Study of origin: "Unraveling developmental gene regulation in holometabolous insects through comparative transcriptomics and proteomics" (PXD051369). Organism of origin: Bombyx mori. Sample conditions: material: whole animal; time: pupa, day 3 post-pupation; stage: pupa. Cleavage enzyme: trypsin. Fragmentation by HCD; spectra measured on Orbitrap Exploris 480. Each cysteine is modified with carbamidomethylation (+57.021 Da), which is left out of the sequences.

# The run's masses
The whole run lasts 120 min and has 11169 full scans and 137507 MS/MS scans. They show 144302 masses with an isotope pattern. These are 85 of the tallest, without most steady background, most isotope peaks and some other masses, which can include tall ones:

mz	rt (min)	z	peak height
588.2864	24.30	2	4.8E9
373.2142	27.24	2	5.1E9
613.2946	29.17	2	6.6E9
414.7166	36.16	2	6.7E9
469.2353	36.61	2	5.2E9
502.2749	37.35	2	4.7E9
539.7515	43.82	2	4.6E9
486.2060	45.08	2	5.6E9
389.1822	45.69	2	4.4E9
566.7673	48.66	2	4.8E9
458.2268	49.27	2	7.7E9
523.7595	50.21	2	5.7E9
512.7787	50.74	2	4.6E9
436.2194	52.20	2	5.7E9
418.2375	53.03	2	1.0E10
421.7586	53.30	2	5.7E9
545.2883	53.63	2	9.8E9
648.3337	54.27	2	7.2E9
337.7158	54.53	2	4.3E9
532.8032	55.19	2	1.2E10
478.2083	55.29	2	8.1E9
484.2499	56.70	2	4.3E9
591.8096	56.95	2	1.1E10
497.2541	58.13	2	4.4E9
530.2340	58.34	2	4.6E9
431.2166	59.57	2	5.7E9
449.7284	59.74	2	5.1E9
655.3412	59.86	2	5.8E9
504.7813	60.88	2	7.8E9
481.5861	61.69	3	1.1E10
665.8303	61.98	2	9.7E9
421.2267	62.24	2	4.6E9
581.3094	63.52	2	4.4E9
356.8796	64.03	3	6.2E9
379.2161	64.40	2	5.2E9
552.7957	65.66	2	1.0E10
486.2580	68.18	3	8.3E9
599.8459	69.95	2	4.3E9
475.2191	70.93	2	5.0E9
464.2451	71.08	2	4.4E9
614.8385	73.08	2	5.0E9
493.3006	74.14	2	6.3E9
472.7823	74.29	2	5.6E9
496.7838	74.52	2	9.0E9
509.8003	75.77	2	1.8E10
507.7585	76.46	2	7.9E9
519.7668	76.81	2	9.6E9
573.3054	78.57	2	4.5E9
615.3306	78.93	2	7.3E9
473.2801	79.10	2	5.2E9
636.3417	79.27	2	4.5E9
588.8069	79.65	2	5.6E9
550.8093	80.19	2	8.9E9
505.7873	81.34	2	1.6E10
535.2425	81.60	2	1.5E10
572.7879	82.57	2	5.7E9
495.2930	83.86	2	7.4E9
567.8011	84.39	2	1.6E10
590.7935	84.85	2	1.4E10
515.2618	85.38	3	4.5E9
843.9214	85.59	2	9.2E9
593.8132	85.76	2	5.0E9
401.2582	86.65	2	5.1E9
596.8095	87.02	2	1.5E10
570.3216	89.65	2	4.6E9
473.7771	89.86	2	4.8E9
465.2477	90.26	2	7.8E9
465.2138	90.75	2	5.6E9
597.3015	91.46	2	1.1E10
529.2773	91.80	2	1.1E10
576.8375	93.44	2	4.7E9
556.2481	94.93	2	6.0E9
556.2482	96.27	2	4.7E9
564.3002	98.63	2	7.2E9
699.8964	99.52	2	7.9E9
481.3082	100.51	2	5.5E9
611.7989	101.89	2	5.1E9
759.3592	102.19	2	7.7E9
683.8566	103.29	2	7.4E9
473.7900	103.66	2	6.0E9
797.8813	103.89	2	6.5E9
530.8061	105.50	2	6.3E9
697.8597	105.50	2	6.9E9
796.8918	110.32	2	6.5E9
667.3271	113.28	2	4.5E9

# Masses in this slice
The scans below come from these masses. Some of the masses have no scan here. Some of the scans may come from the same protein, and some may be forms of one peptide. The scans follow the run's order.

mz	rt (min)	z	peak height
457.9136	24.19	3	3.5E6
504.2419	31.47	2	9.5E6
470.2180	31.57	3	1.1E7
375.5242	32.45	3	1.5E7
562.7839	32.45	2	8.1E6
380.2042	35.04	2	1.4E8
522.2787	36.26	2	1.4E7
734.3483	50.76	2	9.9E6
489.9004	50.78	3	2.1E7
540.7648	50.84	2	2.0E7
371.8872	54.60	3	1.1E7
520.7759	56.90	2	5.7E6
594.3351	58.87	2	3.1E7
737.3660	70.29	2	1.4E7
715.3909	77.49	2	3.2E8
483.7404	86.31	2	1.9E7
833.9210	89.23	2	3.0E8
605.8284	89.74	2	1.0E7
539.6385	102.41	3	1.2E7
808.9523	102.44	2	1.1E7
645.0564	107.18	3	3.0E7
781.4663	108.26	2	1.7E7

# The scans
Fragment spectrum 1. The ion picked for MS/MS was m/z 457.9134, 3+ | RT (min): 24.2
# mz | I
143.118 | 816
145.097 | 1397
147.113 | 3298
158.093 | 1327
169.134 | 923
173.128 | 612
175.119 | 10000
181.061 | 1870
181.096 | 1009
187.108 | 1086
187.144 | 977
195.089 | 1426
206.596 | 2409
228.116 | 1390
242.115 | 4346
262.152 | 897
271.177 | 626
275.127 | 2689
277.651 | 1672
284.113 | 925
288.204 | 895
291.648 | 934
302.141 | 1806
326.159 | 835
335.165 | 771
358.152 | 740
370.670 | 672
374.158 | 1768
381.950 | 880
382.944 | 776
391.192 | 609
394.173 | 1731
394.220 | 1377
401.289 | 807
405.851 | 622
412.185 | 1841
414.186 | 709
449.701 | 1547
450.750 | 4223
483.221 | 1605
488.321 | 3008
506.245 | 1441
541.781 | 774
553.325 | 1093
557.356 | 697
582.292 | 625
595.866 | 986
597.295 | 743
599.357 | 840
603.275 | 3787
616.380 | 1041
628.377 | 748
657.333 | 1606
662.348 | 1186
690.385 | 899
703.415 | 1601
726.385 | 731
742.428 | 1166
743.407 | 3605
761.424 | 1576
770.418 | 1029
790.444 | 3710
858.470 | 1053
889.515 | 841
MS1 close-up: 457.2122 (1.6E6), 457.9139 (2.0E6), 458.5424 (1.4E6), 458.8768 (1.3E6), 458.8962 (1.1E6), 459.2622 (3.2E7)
Assignment: HHHAVSSQSIIR
How sure: 99%
Peak identities: 175.119 (y1+); 288.204 (y2+); 401.289 (y3+); 488.321 (y4+); 616.380 (y5+); 703.415 (y6+); 790.444 (y7+); 889.515 (y8+); 275.127 (b2+); 412.185 (b3+); 206.596 (b3++); 483.221 (b4+); 242.115 (b4++); 582.292 (b5+); 291.648 (b5++); 335.165 (b6++); 158.093 (y1-NH3+); 271.177 (y2-NH3+); 599.357 (y5-NH3+); 394.173 (b3-H2O+); 326.159 (b6-H2O++); 187.108 (internal VS)

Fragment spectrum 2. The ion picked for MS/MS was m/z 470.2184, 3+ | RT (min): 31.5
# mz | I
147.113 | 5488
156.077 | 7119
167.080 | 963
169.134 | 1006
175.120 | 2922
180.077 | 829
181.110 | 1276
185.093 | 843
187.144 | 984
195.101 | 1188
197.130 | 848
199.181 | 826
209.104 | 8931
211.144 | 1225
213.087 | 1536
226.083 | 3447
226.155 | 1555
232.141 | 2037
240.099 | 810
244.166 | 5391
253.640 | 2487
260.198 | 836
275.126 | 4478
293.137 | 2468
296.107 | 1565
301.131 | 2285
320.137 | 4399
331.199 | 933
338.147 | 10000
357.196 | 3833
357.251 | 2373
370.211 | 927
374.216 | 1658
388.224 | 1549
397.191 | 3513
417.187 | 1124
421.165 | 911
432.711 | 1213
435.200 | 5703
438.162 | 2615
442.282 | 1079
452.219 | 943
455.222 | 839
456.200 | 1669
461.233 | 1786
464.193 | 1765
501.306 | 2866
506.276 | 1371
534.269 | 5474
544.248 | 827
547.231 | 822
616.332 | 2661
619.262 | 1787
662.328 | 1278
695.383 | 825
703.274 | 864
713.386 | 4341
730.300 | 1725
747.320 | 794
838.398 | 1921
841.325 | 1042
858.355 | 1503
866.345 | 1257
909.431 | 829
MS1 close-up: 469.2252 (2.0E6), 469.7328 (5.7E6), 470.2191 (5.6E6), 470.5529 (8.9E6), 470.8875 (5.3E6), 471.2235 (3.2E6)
Assignment: HAEPVQQYYHH
How sure: 99%
Peak identities: 156.077 (y1+); 293.137 (y2+); 456.200 (y3+); 619.262 (y4+); 747.320 (y5+); 209.104 (b2+); 338.147 (b3+); 435.200 (b4+); 534.269 (b5+); 662.328 (b6+); 275.126 (y2-H2O+); 730.300 (y5-NH3+); 858.355 (y6-NH3+); 320.137 (b3-H2O+); 417.187 (b4-H2O+); 181.110 (a2+); 506.276 (a5+); 464.193 (internal YYH)

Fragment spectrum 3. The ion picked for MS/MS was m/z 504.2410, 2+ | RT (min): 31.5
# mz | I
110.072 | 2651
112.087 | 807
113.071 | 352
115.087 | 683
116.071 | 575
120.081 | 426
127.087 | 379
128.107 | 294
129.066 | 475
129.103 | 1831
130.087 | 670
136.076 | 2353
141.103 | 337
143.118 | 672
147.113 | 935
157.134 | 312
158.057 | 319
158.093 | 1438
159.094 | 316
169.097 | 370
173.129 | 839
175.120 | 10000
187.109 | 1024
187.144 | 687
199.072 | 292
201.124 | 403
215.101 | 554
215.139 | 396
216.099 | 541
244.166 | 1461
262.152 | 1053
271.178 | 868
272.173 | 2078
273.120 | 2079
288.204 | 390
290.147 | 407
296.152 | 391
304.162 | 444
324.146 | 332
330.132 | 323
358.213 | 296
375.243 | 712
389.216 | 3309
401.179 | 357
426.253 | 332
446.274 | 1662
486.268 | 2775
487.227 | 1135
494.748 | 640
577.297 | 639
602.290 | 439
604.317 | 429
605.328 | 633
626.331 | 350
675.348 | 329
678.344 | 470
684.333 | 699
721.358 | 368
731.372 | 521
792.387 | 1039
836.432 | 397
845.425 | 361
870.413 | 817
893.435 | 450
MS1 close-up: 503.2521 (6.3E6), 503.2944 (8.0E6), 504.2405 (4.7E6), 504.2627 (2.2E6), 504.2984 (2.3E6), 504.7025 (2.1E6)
Assignment: HWEEGPPR
How sure: 98%
Peak identities: 175.120 (y1+); 272.173 (y2+); 684.333 (y6+); 870.413 (y7+); 324.146 (b2+); 158.093 (y1-NH3+); 296.152 (a2+); 110.072 (Imm-H); 112.087 (Imm-R-NH3); 159.094 (Imm-W)

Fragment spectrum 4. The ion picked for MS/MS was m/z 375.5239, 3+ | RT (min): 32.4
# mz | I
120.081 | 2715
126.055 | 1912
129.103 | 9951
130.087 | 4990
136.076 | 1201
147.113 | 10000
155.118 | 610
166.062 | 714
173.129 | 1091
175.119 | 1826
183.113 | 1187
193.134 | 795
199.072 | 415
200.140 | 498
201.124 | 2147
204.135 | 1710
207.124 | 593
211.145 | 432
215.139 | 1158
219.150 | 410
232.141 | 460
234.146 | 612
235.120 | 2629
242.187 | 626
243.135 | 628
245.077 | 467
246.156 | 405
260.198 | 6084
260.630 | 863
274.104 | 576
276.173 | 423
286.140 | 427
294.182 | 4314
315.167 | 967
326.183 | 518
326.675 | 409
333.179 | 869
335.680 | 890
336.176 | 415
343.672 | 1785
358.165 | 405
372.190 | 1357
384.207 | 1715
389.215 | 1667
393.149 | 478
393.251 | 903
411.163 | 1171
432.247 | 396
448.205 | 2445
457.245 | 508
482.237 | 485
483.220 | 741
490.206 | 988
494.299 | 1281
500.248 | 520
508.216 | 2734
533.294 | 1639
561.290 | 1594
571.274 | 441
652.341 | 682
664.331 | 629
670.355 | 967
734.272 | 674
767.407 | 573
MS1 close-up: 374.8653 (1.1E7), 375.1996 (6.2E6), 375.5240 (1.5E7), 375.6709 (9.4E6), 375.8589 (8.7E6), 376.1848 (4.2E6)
Assignment: IEDPHTGDLK
How sure: 98%
Peak identities: 147.113 (y1+); 260.198 (y2+); 432.247 (y4+); 533.294 (y5+); 670.355 (y6+); 335.680 (y6++); 767.407 (y7+); 384.207 (y7++); 243.135 (b2+); 358.165 (b3+); 129.103 (y1-H2O+); 130.087 (y1-NH3+); 242.187 (y2-H2O+); 652.341 (y6-H2O+); 326.675 (y6-H2O++); 215.139 (a2+); 274.104 (internal TGD); 286.140 (internal GDL); 411.163 (internal HTGD); 508.216 (internal PHTGD)

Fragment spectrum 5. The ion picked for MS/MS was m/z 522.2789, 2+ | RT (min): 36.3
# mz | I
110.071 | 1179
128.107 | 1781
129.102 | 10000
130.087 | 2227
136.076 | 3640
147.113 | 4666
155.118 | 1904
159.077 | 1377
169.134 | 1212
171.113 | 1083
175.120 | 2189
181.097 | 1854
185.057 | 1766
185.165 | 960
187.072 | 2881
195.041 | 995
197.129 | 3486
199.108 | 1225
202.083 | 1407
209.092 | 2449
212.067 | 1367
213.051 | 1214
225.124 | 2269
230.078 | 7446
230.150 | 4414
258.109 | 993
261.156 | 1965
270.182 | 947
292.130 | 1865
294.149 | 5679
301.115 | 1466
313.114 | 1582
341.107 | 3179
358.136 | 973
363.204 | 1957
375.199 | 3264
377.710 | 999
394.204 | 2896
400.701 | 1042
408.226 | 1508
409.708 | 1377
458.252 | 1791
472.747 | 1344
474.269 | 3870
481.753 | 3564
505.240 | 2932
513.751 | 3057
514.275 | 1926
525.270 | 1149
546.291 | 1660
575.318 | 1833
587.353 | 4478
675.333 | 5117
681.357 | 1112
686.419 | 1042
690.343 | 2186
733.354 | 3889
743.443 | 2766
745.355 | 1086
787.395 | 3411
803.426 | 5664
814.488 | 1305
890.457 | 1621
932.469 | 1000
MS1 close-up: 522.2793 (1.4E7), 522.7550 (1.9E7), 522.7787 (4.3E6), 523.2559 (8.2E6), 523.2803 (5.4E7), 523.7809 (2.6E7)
Assignment: DNAGVIVNNK
How sure: 99%
Peak identities: 147.113 (y1+); 261.156 (y2+); 375.199 (y3+); 474.269 (y4+); 587.353 (y5+); 686.419 (y6+); 743.443 (y7+); 814.488 (y8+); 230.078 (b2+); 301.115 (b3+); 358.136 (b4+); 129.102 (y1-H2O+); 130.087 (y1-NH3+); 212.067 (b2-H2O+); 213.051 (b2-NH3+); 341.107 (b4-NH3+); 202.083 (a2+); 270.182 (internal GVI)

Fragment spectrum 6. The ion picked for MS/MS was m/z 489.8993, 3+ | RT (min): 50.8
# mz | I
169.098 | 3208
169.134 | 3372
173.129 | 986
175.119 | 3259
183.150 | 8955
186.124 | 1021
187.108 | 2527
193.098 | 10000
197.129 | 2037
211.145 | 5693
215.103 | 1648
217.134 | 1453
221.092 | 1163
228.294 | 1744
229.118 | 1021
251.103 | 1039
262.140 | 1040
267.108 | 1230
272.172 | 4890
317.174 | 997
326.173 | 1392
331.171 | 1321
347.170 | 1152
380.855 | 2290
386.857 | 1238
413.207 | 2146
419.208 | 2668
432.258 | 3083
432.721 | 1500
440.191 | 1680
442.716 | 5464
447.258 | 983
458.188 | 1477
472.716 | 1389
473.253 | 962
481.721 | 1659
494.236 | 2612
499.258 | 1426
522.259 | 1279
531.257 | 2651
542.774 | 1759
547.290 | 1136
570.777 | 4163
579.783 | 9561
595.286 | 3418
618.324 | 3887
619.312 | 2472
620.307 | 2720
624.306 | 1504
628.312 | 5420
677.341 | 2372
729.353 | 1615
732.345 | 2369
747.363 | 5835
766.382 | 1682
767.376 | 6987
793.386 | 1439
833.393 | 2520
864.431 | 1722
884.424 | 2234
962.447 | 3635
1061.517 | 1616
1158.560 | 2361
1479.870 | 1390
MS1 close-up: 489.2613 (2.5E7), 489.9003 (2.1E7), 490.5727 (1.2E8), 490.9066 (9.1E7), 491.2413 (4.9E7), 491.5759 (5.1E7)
Assignment: GYYSLHEADGSIR
How sure: 99%
Peak identities: 175.119 (y1+); 432.258 (y4+); 547.290 (y5+); 618.324 (y6+); 747.363 (y7+); 884.424 (y8+); 442.716 (y8++); 499.258 (y9++); 542.774 (y10++); 624.306 (y11++); 221.092 (b2+); 729.353 (y7-H2O+); 193.098 (a2+)

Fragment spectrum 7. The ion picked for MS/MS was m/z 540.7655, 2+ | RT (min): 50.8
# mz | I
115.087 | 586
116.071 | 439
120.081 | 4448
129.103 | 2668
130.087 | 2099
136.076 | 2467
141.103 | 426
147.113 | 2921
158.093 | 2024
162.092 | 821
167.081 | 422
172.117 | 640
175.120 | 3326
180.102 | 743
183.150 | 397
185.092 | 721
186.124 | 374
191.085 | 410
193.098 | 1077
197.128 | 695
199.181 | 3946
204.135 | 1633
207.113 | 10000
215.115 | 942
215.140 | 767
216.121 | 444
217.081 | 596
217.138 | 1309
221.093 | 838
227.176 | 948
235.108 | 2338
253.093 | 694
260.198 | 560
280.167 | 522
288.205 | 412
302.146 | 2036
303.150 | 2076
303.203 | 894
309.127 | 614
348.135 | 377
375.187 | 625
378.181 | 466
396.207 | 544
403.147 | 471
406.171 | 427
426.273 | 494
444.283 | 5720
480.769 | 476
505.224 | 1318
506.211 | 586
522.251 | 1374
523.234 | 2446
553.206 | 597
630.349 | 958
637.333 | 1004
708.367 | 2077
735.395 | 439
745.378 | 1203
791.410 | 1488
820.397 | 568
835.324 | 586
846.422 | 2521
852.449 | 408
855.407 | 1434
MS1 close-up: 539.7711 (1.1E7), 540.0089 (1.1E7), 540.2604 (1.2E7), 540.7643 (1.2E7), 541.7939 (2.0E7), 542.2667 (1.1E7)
Assignment: SFTDADPSIK
How sure: 99%
Peak identities: 147.113 (y1+); 260.198 (y2+); 444.283 (y4+); 630.349 (y6+); 745.378 (y7+); 846.422 (y8+); 235.108 (b2+); 129.103 (y1-H2O+); 130.087 (y1-NH3+); 426.273 (y4-H2O+); 207.113 (a2+); 403.147 (internal TDAD); 120.081 (Imm-F)

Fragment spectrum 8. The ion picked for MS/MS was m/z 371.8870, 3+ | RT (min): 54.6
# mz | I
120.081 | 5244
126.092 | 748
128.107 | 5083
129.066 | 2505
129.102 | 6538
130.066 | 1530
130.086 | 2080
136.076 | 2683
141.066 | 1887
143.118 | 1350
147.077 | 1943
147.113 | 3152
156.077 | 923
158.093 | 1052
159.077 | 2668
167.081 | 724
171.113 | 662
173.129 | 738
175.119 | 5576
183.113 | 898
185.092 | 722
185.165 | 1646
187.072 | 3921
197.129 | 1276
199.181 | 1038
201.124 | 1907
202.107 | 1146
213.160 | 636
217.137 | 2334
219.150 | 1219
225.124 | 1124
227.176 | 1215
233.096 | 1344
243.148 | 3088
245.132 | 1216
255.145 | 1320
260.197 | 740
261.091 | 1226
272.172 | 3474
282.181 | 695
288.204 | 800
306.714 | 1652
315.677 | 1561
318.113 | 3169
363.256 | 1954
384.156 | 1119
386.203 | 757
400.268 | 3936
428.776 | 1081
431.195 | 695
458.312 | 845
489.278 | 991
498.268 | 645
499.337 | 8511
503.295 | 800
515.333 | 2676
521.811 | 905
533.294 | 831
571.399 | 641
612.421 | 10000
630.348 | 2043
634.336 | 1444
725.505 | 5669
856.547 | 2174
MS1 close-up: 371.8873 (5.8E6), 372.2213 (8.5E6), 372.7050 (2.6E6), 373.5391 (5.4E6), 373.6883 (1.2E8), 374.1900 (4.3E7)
Assignment: AGEMLLVKPR
How sure: 99%
Peak identities: 175.119 (y1+); 272.172 (y2+); 400.268 (y3+); 499.337 (y4+); 612.421 (y5+); 306.714 (y5++); 725.505 (y6+); 363.256 (y6++); 856.547 (y7+); 428.776 (y7++); 521.811 (y9++); 129.066 (b2+); 158.093 (y1-NH3+); 255.145 (y2-NH3+); 318.113 (internal GEM); 431.195 (internal GEML)

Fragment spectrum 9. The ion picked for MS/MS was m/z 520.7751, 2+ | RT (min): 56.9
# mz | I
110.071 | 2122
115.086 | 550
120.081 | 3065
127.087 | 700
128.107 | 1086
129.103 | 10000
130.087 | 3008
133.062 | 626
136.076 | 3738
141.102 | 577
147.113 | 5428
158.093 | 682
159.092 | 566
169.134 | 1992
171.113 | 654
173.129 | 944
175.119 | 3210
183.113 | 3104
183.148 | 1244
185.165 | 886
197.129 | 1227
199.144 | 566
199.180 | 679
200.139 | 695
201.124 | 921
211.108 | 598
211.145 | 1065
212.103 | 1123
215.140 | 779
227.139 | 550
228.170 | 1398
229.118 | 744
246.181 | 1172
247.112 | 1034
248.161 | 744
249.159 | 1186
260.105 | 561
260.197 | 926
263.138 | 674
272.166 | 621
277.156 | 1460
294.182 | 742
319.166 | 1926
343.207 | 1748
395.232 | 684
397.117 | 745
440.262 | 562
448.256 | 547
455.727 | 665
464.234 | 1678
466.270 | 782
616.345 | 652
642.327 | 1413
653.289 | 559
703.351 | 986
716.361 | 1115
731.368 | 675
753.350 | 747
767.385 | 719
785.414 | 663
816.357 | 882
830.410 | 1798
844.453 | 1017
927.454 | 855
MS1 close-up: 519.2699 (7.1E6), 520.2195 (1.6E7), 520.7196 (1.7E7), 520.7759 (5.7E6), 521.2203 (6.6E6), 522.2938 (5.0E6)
Assignment: LPNSYAFTK
How sure: 99%
Peak identities: 147.113 (y1+); 248.161 (y2+); 395.232 (y3+); 466.270 (y4+); 716.361 (y6+); 830.410 (y7+); 927.454 (y8+); 464.234 (y8++); 211.145 (b2+); 129.103 (y1-H2O+); 130.087 (y1-NH3+); 448.256 (y4-H2O+); 455.727 (y8-NH3++); 183.148 (a2+); 120.081 (Imm-F); 136.076 (Imm-Y)

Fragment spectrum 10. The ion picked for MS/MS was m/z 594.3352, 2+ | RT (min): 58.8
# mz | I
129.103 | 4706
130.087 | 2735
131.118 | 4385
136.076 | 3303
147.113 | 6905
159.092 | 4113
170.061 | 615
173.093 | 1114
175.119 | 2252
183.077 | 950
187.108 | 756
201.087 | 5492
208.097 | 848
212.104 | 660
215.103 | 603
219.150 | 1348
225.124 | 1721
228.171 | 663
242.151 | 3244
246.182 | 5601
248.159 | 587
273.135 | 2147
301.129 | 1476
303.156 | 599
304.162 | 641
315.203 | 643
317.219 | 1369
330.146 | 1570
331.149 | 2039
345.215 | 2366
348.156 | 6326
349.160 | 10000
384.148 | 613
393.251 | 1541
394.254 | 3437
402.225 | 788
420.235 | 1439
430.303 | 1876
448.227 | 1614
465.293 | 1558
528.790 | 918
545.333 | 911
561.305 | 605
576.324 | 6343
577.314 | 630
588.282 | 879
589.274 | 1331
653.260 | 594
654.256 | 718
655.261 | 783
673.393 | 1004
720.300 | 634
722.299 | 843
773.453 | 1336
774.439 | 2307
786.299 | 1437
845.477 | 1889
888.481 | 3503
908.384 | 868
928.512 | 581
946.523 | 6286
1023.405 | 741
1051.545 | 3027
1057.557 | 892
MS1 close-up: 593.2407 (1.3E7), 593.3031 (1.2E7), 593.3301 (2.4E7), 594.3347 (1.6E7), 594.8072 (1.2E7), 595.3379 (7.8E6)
Assignment: LQTATQDLGLK
How sure: 99%
Peak identities: 147.113 (y1+); 317.219 (y3+); 430.303 (y4+); 545.333 (y5+); 673.393 (y6+); 774.439 (y7+); 845.477 (y8+); 946.523 (y9+); 242.151 (b2+); 129.103 (y1-H2O+); 130.087 (y1-NH3+); 928.512 (y9-H2O+); 1057.557 (y10-NH3+); 528.790 (y10-H2O++); 225.124 (b2-NH3+); 315.203 (a3+)
Another precursor seems to contribute: HYDVITLGDR (2+, m/z 594.81): 175.119 (y1+); 301.129 (b2+); 561.305 (y5+); 773.453 (y7+); 888.481 (y8+); 1051.545 (y9+)

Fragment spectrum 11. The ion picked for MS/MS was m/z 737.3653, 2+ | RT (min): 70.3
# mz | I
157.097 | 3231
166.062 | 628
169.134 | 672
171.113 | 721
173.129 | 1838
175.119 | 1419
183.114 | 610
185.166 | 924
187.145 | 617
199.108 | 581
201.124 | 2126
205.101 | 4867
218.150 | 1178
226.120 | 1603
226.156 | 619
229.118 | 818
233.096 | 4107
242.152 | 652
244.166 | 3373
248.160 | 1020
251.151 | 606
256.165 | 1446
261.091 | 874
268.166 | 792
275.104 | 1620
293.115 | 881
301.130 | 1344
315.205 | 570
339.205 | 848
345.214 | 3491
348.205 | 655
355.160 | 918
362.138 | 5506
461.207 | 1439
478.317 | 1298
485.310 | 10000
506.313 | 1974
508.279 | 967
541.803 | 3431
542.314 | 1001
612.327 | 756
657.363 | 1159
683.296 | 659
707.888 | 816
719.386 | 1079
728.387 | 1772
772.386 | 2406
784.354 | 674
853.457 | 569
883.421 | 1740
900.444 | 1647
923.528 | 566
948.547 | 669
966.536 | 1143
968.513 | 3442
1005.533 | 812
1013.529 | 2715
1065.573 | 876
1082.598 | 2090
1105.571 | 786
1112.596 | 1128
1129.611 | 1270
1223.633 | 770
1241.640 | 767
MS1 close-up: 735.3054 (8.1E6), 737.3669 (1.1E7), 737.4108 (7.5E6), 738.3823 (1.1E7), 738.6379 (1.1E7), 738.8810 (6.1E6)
Assignment: TMEVLQDGDPGLAK
How sure: 99%
Peak identities: 218.150 (y2+); 485.310 (y5+); 657.363 (y7+); 772.386 (y8+); 900.444 (y9+); 1013.529 (y10+); 1112.596 (y11+); 1241.640 (y12+); 233.096 (b2+); 362.138 (b3+); 461.207 (b4+); 201.124 (y2-NH3+); 883.421 (y9-NH3+); 1223.633 (y12-H2O+); 205.101 (a2+); 171.113 (internal GL); 229.118 (internal EV); 242.152 (internal LQ); 261.091 (internal ME); 268.166 (internal PGL); 339.205 (internal PGLA)
Another precursor seems to contribute: VGVLHPYSIYPTK (2+, m/z 737.41): 157.097 (b2+); 248.160 (y2+); 256.165 (b3+); 345.214 (y3+); 506.313 (b5+); 508.279 (y4+); 853.457 (b8+); 968.513 (y8+); 1105.571 (y9+); 1129.611 (b10+)

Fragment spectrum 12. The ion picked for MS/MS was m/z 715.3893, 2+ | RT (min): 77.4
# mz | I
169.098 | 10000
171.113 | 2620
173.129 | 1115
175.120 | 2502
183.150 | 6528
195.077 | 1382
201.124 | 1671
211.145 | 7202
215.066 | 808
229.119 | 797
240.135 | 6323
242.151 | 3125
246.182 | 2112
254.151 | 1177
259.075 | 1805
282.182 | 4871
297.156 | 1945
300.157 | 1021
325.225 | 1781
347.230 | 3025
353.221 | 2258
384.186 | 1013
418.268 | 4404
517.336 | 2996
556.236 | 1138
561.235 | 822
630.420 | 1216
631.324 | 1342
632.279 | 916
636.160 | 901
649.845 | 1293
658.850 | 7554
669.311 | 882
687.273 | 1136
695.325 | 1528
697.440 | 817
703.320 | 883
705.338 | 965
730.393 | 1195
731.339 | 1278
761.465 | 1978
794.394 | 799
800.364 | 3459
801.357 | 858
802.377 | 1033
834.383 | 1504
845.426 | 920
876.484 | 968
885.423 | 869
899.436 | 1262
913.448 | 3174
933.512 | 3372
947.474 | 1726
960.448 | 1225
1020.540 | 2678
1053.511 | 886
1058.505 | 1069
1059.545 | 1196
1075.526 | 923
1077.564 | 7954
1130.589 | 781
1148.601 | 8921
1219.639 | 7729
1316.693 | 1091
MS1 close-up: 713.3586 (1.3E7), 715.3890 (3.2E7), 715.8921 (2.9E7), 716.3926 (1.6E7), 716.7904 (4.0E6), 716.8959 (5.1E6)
Assignment: LPAAGSGDMIVATVK
How sure: 99%
Peak identities: 246.182 (y2+); 347.230 (y3+); 418.268 (y4+); 517.336 (y5+); 630.420 (y6+); 761.465 (y7+); 876.484 (y8+); 933.512 (y9+); 1020.540 (y10+); 1077.564 (y11+); 1148.601 (y12+); 1219.639 (y13+); 1316.693 (y14+); 658.850 (y14++); 211.145 (b2+); 282.182 (b3+); 353.221 (b4+); 800.364 (b9+); 913.448 (b10+); 1059.545 (y11-H2O+); 1130.589 (y12-H2O+); 649.845 (y14-H2O++); 183.150 (a2+); 325.225 (a4+); 169.098 (internal PA); 171.113 (internal VA); 173.129 (internal TV-CO); 201.124 (internal TV); 240.135 (internal PAA); 297.156 (internal PAAG); 384.186 (internal PAAGS)

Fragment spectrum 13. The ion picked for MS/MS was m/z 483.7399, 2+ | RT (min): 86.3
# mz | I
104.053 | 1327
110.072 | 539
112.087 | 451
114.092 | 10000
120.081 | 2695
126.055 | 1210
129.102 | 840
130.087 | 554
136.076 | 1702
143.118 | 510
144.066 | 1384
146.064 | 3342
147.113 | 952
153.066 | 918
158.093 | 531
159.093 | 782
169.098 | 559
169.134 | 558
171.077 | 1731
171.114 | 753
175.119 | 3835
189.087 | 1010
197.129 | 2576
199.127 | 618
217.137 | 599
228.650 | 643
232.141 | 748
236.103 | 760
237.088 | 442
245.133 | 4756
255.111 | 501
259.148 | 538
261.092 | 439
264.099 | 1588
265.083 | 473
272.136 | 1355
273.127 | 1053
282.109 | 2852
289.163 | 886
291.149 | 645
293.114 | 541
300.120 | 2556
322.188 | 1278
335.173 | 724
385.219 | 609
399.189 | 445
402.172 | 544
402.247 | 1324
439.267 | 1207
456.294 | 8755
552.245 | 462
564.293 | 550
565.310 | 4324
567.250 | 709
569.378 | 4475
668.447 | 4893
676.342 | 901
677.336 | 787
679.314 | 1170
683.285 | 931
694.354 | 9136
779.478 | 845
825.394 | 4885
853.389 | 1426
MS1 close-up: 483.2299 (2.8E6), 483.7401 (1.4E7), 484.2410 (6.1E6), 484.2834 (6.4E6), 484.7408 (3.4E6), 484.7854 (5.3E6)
Assignment: LGLMDDFR
How sure: 90%
Peak identities: 175.119 (y1+); 322.188 (y2+); 552.245 (y4+); 683.285 (y5+); 853.389 (y7+); 171.114 (b2+); 158.093 (y1-NH3+); 143.118 (a2+); 104.053 (Imm-M); 112.087 (Imm-R-NH3); 120.081 (Imm-F)

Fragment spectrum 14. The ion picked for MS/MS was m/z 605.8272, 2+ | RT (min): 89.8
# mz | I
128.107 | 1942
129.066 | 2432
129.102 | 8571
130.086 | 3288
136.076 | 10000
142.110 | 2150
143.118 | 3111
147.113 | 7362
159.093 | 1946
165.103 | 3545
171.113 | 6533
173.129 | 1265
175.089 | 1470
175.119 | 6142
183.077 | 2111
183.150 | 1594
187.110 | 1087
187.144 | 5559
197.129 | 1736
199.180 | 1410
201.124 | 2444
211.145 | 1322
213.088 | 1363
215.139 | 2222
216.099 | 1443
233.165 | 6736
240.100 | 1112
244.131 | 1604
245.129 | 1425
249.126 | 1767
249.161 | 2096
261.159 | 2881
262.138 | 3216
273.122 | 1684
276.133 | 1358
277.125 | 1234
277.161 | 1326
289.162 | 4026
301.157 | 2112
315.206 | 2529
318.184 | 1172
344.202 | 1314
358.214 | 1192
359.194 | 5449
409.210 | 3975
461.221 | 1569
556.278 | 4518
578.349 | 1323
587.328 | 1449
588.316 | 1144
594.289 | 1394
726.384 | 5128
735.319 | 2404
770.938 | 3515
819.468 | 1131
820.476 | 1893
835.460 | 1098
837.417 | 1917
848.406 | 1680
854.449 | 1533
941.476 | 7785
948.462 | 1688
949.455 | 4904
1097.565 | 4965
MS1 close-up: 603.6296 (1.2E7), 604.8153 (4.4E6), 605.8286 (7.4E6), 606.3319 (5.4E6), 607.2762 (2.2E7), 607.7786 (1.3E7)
Assignment: IGVSQGLFFDK
How sure: 99%
Peak identities: 147.113 (y1+); 262.138 (y2+); 409.210 (y3+); 556.278 (y4+); 726.384 (y6+); 854.449 (y7+); 941.476 (y8+); 1097.565 (y10+); 171.113 (b2+); 129.102 (y1-H2O+); 130.086 (y1-NH3+); 244.131 (y2-H2O+); 837.417 (y7-NH3+); 143.118 (a2+); 273.122 (internal SQG); 318.184 (internal GLF)

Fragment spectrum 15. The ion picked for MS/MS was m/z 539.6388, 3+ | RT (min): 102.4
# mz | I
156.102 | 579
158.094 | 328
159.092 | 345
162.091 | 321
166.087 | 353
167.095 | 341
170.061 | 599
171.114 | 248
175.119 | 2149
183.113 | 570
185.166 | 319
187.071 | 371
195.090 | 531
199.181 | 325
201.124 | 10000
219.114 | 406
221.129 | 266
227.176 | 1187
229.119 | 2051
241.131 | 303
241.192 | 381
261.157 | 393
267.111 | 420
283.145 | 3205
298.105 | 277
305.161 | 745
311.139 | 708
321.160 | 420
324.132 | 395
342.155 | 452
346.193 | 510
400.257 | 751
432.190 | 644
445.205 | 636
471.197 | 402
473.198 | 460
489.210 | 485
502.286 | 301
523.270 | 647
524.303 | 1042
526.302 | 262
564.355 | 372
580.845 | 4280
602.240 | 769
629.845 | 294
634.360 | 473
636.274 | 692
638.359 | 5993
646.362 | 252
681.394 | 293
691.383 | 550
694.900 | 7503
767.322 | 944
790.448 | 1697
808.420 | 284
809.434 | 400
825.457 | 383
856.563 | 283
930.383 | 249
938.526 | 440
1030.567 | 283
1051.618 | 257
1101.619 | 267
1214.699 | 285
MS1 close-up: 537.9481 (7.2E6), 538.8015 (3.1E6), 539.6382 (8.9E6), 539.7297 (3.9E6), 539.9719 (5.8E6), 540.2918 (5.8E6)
Assignment: DIIDLTRPELLYR
How sure: 99%
Peak identities: 175.119 (y1+); 564.355 (y4+); 790.448 (y6+); 524.303 (y8++); 580.845 (y9++); 638.359 (y10++); 694.900 (y11++); 229.119 (b2+); 158.094 (y1-NH3+); 321.160 (y2-NH3+); 1030.567 (y8-NH3+); 629.845 (y10-NH3++); 201.124 (a2+); 199.181 (internal II-CO); 227.176 (internal II)

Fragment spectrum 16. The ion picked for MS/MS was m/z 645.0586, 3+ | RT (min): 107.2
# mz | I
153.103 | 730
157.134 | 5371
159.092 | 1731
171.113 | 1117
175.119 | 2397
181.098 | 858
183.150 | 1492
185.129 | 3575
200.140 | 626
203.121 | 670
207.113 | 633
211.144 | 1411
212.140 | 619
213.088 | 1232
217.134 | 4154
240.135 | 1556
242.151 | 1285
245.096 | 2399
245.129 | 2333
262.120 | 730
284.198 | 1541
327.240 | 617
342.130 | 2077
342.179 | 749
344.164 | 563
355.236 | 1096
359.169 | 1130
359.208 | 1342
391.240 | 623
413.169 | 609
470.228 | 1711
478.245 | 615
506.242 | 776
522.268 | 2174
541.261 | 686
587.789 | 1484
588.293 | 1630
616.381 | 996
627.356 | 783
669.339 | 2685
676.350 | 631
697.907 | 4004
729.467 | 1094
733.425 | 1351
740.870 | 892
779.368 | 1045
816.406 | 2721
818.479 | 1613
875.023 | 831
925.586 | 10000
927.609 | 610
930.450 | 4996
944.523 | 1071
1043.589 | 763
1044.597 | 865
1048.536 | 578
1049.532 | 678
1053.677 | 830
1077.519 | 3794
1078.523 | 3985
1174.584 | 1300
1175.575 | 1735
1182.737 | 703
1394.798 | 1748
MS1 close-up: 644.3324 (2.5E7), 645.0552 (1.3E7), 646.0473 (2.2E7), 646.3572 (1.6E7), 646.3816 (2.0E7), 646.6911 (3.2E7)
Assignment: ALLGLAPDEKPVLSQILR
How sure: 90%
Peak identities: 175.119 (y1+); 616.381 (y5+); 729.467 (y6+); 925.586 (y8+); 1053.677 (y9+); 1182.737 (y10+); 1394.798 (y12+); 697.907 (y12++); 733.425 (y13++); 818.479 (y15++); 875.023 (y16++); 185.129 (b2+); 355.236 (b4+); 157.134 (a2+); 327.240 (a4+); 242.151 (internal GLA); 284.198 (internal LLG); 342.130 (internal PDE); 413.169 (internal APDE); 470.228 (internal PDEK)

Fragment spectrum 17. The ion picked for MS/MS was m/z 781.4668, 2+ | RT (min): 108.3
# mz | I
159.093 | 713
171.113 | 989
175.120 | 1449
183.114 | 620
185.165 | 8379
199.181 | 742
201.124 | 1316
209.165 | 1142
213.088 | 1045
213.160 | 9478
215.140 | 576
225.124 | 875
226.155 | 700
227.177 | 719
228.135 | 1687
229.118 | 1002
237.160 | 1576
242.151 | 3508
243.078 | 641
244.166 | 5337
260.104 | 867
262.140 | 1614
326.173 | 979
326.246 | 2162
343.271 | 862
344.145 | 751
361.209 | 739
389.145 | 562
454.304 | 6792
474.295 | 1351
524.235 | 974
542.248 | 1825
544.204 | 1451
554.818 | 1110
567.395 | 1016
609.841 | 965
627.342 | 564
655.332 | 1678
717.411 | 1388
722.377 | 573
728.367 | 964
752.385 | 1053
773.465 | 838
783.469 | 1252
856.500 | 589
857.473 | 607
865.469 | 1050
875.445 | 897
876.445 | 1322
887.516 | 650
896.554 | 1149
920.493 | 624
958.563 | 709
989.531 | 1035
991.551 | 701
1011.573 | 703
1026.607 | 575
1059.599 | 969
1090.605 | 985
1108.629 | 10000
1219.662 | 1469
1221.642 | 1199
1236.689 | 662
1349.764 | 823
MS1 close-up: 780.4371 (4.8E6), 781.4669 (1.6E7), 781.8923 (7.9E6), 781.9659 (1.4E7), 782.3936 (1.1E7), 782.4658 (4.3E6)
Assignment: VILQPDLSEIPLPK
How sure: 99%
Peak identities: 244.166 (y2+); 567.395 (y5+); 783.469 (y7+); 896.554 (y8+); 1011.573 (y9+); 554.818 (y10++); 1236.689 (y11+); 1349.764 (y12+); 213.160 (b2+); 326.246 (b3+); 454.304 (b4+); 1108.629 (b10+); 226.155 (y2-H2O+); 1219.662 (y11-NH3+); 609.841 (y11-H2O++); 1090.605 (b10-H2O+); 185.165 (a2+); 183.114 (internal LS-H2O); 199.181 (internal IL-CO); 201.124 (internal LS); 213.088 (internal PD); 227.177 (internal IL); 229.118 (internal DL); 242.151 (internal LQ); 326.173 (internal PDL); 542.248 (internal PDLSE); 655.332 (internal PDLSEI)

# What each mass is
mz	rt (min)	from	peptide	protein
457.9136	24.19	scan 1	HHHAVSSQSIIR	bmwcp7b
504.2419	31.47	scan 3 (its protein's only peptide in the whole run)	HWEEGPPR	Uncharacterized protein (A0A8R2C629) (rests on one peptide)
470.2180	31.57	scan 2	HAEPVQQYYHH	bmwcp7b
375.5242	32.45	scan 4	IEDPHTGDLK	bmwcp7b
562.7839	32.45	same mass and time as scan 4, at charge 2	IEDPHTGDLK	bmwcp7b
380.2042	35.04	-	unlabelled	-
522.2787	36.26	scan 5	DNAGVIVNNK	RpL23
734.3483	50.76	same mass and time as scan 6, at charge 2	GYYSLHEADGSIR	bmwcp7b
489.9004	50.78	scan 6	GYYSLHEADGSIR	bmwcp7b
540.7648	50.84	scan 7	SFTDADPSIK	gly
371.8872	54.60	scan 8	AGEMLLVKPR	Protein FAM114A2 (A0A8R1WFB5)
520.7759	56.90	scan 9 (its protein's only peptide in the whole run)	LPNSYAFTK	Fatty acyl-CoA reductase (A0A8R2AM76) (rests on one peptide)
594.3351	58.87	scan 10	LQTATQDLGLK	Protein FAM114A2 (A0A8R1WFB5)
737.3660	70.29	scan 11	TMEVLQDGDPGLAK	Protein FAM114A2 (A0A8R1WFB5)
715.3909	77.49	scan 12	LPAAGSGDMIVATVK	RpL23
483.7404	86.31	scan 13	LGLMDDFR	gly
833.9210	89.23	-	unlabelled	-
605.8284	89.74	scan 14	IGVSQGLFFDK	gly
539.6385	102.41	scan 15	DIIDLTRPELLYR	gly
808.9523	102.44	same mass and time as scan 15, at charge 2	DIIDLTRPELLYR	gly
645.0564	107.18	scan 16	ALLGLAPDEKPVLSQILR	Protein FAM114A2 (A0A8R1WFB5)
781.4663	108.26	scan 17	VILQPDLSEIPLPK	gly

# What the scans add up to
- Scans 1, 2, 4 and 6: 4 peptides of Cuticle protein (bmwcp7b, Q9BH30). These scans cover residues 33-44, 110-119, 132-144 and 168-178 of its 178 residues.
- Scans 5 and 12: 2 peptides of Large ribosomal subunit protein uL14 (RpL23, Q5UAR6). These scans cover residues 52-66 and 100-109 of its 140 residues.
- Scans 7, 13, 14, 15 and 17: 5 peptides of Alpha-1,3-mannosyl-glycoprotein 2-beta-N-acetylglucosaminyltransferase (gly, F8WLR8). These scans cover residues 144-167, 241-253, 310-320 and 392-399 of its 436 residues.
- Scans 8, 10, 11 and 16: 4 peptides of Protein FAM114A2 (A0A8R1WFB5). These scans cover residues 294-307, 310-327, 430-440 and 490-499 of its 576 residues.